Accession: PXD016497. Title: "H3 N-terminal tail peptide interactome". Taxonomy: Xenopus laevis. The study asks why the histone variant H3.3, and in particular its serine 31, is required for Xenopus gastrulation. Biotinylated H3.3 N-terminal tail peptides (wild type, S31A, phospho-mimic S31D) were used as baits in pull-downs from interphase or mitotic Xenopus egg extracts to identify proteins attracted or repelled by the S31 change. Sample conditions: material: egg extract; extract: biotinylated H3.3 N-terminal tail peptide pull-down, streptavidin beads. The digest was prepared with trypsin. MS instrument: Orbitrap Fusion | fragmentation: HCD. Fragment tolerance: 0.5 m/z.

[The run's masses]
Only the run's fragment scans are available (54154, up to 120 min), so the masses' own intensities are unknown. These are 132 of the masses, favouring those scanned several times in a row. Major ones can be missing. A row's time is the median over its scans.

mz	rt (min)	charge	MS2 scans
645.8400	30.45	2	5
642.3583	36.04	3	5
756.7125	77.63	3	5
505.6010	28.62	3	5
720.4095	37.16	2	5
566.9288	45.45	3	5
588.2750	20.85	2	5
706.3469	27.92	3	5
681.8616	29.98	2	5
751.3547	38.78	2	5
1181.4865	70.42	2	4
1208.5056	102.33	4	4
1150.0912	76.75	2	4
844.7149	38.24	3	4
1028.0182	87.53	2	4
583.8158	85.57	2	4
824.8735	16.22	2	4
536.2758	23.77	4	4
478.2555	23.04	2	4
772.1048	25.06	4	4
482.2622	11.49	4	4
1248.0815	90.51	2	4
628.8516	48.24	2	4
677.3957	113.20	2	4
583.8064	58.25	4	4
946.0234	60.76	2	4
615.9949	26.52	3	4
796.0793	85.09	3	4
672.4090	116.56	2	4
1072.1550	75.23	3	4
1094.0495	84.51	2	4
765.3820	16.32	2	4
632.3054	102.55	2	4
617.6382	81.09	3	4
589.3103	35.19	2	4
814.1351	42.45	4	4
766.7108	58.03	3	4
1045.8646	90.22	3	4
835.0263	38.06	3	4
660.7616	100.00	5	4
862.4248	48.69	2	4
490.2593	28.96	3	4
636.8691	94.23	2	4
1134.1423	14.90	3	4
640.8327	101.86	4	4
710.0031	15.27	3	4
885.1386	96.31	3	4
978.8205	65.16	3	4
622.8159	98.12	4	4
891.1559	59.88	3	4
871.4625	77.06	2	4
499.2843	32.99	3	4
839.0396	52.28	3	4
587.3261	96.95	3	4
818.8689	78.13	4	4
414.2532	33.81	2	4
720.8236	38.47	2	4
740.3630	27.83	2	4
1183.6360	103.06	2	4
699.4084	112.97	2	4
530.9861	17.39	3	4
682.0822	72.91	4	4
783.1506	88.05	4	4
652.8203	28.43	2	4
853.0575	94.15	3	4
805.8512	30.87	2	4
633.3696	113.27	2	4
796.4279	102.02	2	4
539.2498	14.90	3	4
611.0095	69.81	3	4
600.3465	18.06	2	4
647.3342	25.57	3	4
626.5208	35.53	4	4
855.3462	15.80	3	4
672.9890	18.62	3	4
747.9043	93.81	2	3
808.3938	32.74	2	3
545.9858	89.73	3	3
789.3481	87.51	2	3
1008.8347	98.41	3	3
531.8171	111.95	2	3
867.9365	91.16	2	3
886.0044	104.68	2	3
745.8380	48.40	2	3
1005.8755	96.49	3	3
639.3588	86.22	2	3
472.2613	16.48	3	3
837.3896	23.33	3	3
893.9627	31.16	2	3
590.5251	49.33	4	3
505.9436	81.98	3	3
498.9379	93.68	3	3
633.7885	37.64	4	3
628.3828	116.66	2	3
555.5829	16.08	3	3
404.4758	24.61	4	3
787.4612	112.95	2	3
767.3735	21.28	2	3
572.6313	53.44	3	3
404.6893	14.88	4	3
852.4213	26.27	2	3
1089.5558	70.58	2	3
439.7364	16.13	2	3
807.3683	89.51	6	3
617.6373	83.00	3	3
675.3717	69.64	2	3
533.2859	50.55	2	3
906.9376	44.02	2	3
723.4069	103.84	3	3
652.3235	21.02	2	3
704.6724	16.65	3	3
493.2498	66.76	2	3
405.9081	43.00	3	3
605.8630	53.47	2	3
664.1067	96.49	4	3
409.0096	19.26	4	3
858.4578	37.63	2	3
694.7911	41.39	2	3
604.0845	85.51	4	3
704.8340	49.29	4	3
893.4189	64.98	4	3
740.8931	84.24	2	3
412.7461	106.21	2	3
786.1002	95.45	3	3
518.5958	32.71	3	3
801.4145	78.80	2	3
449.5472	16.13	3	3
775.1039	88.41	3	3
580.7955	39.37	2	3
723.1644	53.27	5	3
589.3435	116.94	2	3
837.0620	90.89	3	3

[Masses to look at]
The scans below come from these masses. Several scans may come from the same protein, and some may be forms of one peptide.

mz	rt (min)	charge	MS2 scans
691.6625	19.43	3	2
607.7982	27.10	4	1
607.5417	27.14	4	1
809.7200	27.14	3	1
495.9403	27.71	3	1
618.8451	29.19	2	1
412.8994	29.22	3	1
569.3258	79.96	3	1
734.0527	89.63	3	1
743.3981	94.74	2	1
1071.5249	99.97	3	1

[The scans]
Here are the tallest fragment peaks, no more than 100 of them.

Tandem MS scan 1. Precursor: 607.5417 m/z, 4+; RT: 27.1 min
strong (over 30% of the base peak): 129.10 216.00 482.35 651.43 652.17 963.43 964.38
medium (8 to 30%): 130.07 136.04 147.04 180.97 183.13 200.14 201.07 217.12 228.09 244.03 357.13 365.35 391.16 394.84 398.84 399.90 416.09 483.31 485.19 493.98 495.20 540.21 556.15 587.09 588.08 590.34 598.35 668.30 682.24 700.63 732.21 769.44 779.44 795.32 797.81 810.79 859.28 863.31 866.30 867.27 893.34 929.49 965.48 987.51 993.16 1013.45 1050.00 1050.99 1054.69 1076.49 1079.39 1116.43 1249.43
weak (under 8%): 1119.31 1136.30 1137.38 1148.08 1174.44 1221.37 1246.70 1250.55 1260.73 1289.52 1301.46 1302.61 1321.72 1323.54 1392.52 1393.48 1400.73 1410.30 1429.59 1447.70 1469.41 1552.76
Putative peptide: SQINEGDYKANEDPAIYRSEK [confident]
Source protein: Phosphatidylinositol transfer protein, beta L homeolog (pitpnbl.L, Q7T0Q4)
Peak assignments:
- y_1-H2O, 129.10
- Imm-Y, 136.04
- y_1, 147.04
- b_2, 216.00
- y_8++, 482.35
- y_11-H2O++, 652.17
- y_5, 682.24
- y_6, 795.32
- y_7, 866.30
- y_7 M+1, 867.27
- y_8, 963.43
- y_17++, 993.16
- y_18++, 1050.00
- b_19++, 1076.49
- y_11, 1321.72
- y_12, 1392.52
- y_12 M+1, 1393.48

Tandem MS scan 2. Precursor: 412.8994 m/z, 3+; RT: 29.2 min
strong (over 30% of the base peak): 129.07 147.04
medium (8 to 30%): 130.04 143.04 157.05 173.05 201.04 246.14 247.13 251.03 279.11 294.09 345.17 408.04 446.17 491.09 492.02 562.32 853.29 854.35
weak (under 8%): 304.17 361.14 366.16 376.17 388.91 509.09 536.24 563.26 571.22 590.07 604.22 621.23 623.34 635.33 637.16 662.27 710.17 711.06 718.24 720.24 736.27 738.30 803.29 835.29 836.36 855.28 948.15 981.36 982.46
Putative peptide: AALKDYETVVK [confident]
Source protein: Serine/threonine-protein phosphatase (XELAEV_18039051mg, A0A974C724)
Peak assignments:
- y_1-H2O, 129.07
- b_2, 143.04
- y_1, 147.04
- y_3++, 173.05
- y_2, 246.14
- y_5-H2O++, 279.11
- y_3, 345.17
- b_4-H2O, 366.16
- y_4, 446.17
- y_8++, 491.09
- b_6, 662.27
- y_6, 738.30
- y_7, 853.29
- y_7 M+1, 854.35
- y_8, 981.36
- y_8 M+1, 982.46

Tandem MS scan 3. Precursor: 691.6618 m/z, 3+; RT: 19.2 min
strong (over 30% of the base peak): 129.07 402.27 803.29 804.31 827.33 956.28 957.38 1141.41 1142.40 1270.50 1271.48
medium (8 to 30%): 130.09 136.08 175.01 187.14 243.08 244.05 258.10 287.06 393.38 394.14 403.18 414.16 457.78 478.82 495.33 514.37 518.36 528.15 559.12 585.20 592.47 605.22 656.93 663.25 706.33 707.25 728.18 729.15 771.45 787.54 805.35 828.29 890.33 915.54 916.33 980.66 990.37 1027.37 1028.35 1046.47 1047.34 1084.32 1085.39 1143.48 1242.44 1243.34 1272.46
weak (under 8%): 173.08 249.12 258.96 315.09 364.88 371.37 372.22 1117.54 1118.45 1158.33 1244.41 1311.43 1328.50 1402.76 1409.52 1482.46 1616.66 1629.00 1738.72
Putative peptide: (+42.01)-AEEERAVEAGGEPTSNKEK [confident]
Source protein: a variant or close relative of Serine/threonine-protein phosphatase (XELAEV_18039051mg, A0A974C724)
Peak assignments:
- y_1-H2O, 129.07
- b_2, 243.08
- y_2-H2O, 258.10
- b_6++, 364.88
- b_3, 372.22
- y_7++, 402.27
- b_7++, 414.16
- b_8++, 478.82
- y_9++, 495.33
- b_9++, 514.37
- y_11++, 559.12
- y_5, 605.22
- y_6, 706.33
- b_6, 728.18
- b_6 M+1, 729.15
- y_7, 803.29
- y_7 M+1, 804.31
- b_7, 827.33
- b_7 M+1, 828.29
- b_17-H2O++, 890.33
- y_17++, 916.33
- b_8, 956.28
- b_8 M+1, 957.38
- y_18++, 980.66
- b_9, 1027.37
- y_10, 1046.47
- b_10, 1084.32
- b_10 M+1, 1085.39
- y_11, 1117.54
- b_11, 1141.41
- b_12, 1270.50
- y_13-NH3, 1328.50

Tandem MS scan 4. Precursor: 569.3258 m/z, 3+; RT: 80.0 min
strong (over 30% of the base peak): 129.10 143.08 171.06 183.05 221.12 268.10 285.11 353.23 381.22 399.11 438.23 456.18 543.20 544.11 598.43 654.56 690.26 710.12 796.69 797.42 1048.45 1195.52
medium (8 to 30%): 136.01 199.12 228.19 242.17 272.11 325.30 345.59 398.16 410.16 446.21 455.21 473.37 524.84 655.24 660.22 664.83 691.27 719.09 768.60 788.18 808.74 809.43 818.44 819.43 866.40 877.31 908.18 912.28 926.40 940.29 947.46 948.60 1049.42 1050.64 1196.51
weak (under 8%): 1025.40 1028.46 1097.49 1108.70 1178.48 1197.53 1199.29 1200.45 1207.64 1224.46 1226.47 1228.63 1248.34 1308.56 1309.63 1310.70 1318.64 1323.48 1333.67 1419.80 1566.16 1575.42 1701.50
Putative peptide: LGVQIFTEKFPSARL [confident]
Source protein: Dihydroxyacetone phosphate acyltransferase (MGC84007, Q6GM34)
Peak assignments:
- a_2, 143.08
- b_2, 171.06
- a_3, 242.17
- y_5++, 272.11
- y_6++, 345.59
- b_4, 398.16
- y_10+++, 399.11
- y_7++, 410.16
- y_4, 446.21
- y_9++, 524.84
- y_5, 543.20
- y_5 M+1, 544.11
- y_10++, 598.43
- y_11++, 654.56
- y_6, 690.26
- y_6 M+1, 691.27
- b_13++, 710.12
- y_12++, 719.09
- y_13++, 768.60
- y_14++, 797.42
- y_7, 818.44
- y_7 M+1, 819.43
- y_8, 947.46
- y_8 M+1, 948.60
- y_9, 1048.45
- y_9 M+1, 1049.42
- y_10-NH3, 1178.48
- y_10, 1195.52
- y_10 M+1, 1196.51
- y_11, 1308.56
- y_11 M+1, 1309.63

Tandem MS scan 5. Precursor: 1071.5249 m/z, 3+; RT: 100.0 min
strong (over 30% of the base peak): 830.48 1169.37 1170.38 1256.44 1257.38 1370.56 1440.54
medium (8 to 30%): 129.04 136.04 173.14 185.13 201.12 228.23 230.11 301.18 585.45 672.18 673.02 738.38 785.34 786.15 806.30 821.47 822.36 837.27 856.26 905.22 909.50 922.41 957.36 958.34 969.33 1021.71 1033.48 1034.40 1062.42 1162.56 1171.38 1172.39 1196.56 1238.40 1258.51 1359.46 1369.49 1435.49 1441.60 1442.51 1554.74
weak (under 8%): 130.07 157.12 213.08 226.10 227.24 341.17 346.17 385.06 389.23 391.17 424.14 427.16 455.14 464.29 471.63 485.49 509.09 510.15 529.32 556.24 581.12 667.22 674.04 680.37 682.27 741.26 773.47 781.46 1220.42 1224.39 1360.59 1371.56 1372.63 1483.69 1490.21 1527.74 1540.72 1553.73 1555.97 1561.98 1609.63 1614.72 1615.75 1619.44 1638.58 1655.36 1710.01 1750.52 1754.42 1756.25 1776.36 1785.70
Putative peptide: VKDYDNAVQYYTQAIALSPDTAIYYGNR [confident]
Source protein: Serine/threonine-protein phosphatase (XELAEV_18039051mg, A0A974C724)
Peak assignments:
- Imm-Y, 136.04
- y_3, 346.17
- y_4, 509.09
- y_5, 672.18
- y_5 M+1, 673.02
- b_11++, 680.37
- y_6, 785.34
- b_7, 806.30
- b_14-H2O++, 821.47
- b_14++, 830.48
- y_7, 856.26
- b_8, 905.22
- b_16++, 922.41
- y_8, 957.36
- b_9, 1033.48
- b_19-NH3++ or b_19-H2O++, 1062.42
- y_10, 1169.37
- y_10 M+1, 1170.38
- b_10, 1196.56
- y_11-H2O, 1238.40
- y_11, 1256.44
- y_11 M+1, 1257.38
- b_11, 1359.46
- b_11 M+1, 1360.59
- y_12, 1369.49
- y_25++, 1435.49
- y_13, 1440.54
- y_13 M+1, 1441.60
- y_14, 1553.73

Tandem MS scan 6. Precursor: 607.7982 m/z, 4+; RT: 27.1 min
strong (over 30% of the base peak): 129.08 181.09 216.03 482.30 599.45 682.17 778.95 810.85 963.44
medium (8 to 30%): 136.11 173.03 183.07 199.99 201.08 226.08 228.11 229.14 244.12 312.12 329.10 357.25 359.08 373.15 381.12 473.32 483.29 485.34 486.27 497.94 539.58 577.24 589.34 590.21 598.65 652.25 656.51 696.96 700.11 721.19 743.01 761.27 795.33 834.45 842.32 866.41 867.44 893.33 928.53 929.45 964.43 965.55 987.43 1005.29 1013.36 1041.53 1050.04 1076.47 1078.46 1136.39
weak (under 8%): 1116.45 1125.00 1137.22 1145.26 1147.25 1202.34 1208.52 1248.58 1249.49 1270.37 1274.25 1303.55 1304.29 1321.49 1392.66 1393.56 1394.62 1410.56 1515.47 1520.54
Putative peptide: SQINEGDYKANEDPAIYRSEK selected as M+1 [probable]
Source protein: Phosphatidylinositol transfer protein, beta L homeolog (pitpnbl.L, Q7T0Q4)
Peak assignments:
- y_1-H2O, 129.08
- Imm-Y, 136.11
- b_2, 216.03
- b_3-NH3, 312.12
- b_3, 329.10
- y_8++, 482.30
- y_11-H2O++, 652.25
- y_5, 682.17
- y_12++, 696.96
- y_13++ or b_20+++, 761.27
- y_6, 795.33
- y_14++, 842.32
- y_7, 866.41
- y_7 M+1, 867.44
- y_16++, 928.53
- y_8, 963.44
- y_8 M+1, 964.43
- y_18++, 1050.04
- b_19++, 1076.47
- y_9, 1078.46
- y_11-H2O, 1303.55
- y_11, 1321.49
- y_12, 1392.66
- y_12 M+1, 1393.56

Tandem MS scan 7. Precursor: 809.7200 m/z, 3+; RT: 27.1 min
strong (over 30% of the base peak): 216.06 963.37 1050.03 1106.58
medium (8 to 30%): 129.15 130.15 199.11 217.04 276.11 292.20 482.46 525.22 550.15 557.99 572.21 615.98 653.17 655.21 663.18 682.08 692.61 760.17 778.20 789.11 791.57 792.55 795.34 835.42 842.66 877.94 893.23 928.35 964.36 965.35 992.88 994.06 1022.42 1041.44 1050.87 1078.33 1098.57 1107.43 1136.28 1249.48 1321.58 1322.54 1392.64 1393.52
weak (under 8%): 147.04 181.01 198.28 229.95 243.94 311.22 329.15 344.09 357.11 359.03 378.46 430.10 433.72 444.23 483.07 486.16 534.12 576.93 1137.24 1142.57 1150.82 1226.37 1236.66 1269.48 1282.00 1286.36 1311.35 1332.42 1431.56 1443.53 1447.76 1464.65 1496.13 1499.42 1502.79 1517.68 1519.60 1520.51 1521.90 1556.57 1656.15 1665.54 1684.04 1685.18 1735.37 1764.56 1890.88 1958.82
Same neutral mass as scan 1, at another charge and at about the same time. The peaks in common include that scan's y_5, y_6, y_8, y_8++, y_11, y_12, y_17++ and y_18++.
Putative peptide: SQINEGDYKANEDPAIYRSEK [confident]
Source protein: Phosphatidylinositol transfer protein, beta L homeolog (pitpnbl.L, Q7T0Q4)
Peak assignments:
- y_1-H2O, 129.15
- y_1, 147.04
- b_2-NH3, 199.11
- b_2, 216.06
- y_2, 276.11
- b_3-H2O, 311.22
- b_3, 329.15
- y_7++, 433.72
- y_8++, 482.46
- b_5, 572.21
- y_5, 682.08
- y_6, 795.34
- y_14++, 842.66
- y_16++, 928.35
- y_8, 963.37
- y_8 M+1, 964.36
- y_17++, 992.88
- y_18-NH3++ or y_18-H2O++, 1041.44
- y_18++, 1050.03
- y_9, 1078.33
- y_19++ or b_10, 1106.58
- y_11, 1321.58
- y_11 M+1, 1322.54
- b_12-NH3, 1332.42
- y_12, 1392.64
- y_12 M+1, 1393.52
- b_13, 1464.65
- b_17-H2O, 1890.88

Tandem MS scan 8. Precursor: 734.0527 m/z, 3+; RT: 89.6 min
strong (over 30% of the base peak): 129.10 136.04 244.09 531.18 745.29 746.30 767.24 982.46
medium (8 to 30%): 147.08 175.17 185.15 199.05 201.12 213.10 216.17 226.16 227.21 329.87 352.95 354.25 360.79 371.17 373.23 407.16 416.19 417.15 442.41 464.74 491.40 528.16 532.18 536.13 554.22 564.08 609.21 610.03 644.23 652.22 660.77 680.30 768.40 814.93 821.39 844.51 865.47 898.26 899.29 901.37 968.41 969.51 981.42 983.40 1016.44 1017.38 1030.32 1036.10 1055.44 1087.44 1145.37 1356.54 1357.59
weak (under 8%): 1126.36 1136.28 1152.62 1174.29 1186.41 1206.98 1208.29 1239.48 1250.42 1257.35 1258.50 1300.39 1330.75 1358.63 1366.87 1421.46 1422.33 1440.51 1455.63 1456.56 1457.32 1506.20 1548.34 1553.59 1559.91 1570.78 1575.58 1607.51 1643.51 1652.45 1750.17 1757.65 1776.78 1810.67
Putative peptide: VLIMHGGLFSEDGVTLDQIR [confident]
Source protein: Serine/threonine-protein phosphatase (XELAEV_18039051mg, A0A974C724)
Peak assignments:
- a_2, 185.15
- b_2, 213.10
- y_6++, 373.23
- y_3, 416.19
- b_10++, 528.16
- y_4, 531.18
- y_4 M+1, 532.18
- y_5, 644.23
- a_7, 680.30
- y_6, 745.29
- y_6 M+1, 746.30
- b_8, 821.39
- y_7, 844.51
- y_8, 901.37
- b_9, 968.41
- b_9 M+1, 969.51
- y_9, 1016.44
- y_9 M+1, 1017.38
- b_10, 1055.44
- y_10, 1145.37
- b_13, 1356.54
- b_13 M+1, 1357.59
- b_14, 1455.63

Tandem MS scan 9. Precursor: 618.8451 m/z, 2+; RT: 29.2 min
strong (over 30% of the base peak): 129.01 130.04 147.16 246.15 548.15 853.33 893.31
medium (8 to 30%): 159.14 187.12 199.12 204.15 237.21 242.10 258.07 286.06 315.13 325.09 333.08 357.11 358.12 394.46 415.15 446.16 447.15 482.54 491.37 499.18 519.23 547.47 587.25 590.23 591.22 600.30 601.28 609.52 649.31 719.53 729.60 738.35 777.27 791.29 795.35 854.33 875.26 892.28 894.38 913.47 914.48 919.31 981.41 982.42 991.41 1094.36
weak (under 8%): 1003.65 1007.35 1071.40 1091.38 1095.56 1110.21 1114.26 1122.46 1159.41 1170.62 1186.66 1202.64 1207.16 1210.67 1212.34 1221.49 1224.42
The same neutral mass as scan 2, at another charge and at about the same time. Recurring here: scan 2's y_1, y_2, y_4, y_6, y_7, y_8 and y_8++.
Putative peptide: AALKDYETVVK [confident]
Source protein: Serine/threonine-protein phosphatase (XELAEV_18039051mg, A0A974C724)
Peak assignments:
- y_1-H2O, 129.01
- y_1, 147.16
- y_2, 246.15
- y_4, 446.16
- y_8++, 491.37
- b_5, 499.18
- y_9++, 548.15
- y_6, 738.35
- b_7, 791.29
- y_7, 853.33
- y_7 M+1, 854.33
- b_8, 892.28
- y_8, 981.41
- y_8 M+1, 982.42
- b_9, 991.41
- y_9, 1094.36

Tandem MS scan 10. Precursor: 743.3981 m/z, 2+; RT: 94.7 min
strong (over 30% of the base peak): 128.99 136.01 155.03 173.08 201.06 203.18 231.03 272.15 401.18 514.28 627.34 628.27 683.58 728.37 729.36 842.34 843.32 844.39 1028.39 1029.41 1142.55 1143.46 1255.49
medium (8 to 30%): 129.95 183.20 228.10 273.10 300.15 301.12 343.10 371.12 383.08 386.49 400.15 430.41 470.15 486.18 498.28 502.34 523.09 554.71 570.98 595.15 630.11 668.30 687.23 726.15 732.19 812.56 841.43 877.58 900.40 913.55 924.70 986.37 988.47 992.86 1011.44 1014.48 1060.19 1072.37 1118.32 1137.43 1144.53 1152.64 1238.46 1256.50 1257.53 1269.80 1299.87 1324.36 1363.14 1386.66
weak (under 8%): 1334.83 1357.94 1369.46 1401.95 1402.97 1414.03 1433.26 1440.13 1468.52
Putative peptide: VMLNWNTLIEPR [confident]
Source protein: Coilin (coil, Q09003)
Peak assignments:
- a_2, 203.18
- b_2, 231.03
- y_2, 272.15
- y_3-H2O, 383.08
- y_3, 401.18
- y_4, 514.28
- y_5, 627.34
- y_10++, 628.27
- y_6, 728.37
- y_6 M+1, 729.36
- b_7-H2O, 841.43
- y_7, 842.34
- y_7 M+1, 843.32
- y_8-NH3, 1011.44
- y_8, 1028.39
- y_8 M+1, 1029.41
- y_9, 1142.55
- y_10, 1255.49
- y_10 M+1, 1256.50
- y_11, 1386.66

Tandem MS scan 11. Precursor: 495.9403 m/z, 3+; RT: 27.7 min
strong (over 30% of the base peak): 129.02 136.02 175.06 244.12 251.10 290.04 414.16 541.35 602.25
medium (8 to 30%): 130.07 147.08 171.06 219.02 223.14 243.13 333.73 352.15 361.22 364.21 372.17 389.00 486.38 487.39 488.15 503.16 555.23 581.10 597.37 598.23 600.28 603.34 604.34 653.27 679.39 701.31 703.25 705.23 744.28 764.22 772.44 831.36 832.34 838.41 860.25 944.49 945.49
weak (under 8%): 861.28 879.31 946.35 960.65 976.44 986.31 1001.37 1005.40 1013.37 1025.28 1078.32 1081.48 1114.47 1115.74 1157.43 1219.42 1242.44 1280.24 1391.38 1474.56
Putative peptide: GAYIHLSGSDLKPK [confident]
Source protein: Serine/threonine-protein phosphatase (XELAEV_18039051mg, A0A974C724)
Peak assignments:
- b_2, 129.02
- Imm-Y, 136.02
- y_1, 147.08
- y_2, 244.12
- y_10+++, 361.22
- y_7-NH3++ or y_7-H2O++, 364.21
- y_3, 372.17
- y_10++, 541.35
- y_5, 600.28
- y_12++, 679.39
- y_7, 744.28
- y_8, 831.36
- y_8 M+1, 832.34
- y_9, 944.49
- y_9 M+1, 945.49
- b_10, 1001.37
- y_10, 1081.48
- b_11, 1114.47

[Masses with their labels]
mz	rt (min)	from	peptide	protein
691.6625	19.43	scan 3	(+42.01)-AEEERAVEAGGEPTSNKEK	a variant or close relative of Serine/threonine-protein phosphatase (A0A974C724)
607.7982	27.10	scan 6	SQINEGDYKANEDPAIYRSEK selected as M+1	pitpnbl.L
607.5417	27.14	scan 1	SQINEGDYKANEDPAIYRSEK	pitpnbl.L
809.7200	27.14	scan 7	SQINEGDYKANEDPAIYRSEK	pitpnbl.L
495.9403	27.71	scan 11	GAYIHLSGSDLKPK	Serine/threonine-protein phosphatase (A0A974C724)
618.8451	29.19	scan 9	AALKDYETVVK	Serine/threonine-protein phosphatase (A0A974C724)
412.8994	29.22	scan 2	AALKDYETVVK	Serine/threonine-protein phosphatase (A0A974C724)
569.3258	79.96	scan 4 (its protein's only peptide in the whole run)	LGVQIFTEKFPSARL	Dihydroxyacetone phosphate acyltransferase (Q6GM34) (rests on one peptide)
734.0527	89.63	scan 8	VLIMHGGLFSEDGVTLDQIR	Serine/threonine-protein phosphatase (A0A974C724)
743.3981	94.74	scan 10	VMLNWNTLIEPR	coil
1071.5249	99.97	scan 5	VKDYDNAVQYYTQAIALSPDTAIYYGNR	Serine/threonine-protein phosphatase (A0A974C724)

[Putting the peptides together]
- Scans 2, 3, 5, 8, 9 and 11: 5 peptides of Serine/threonine-protein phosphatase (XELAEV_18039051mg, A0A974C724) or of its close relatives.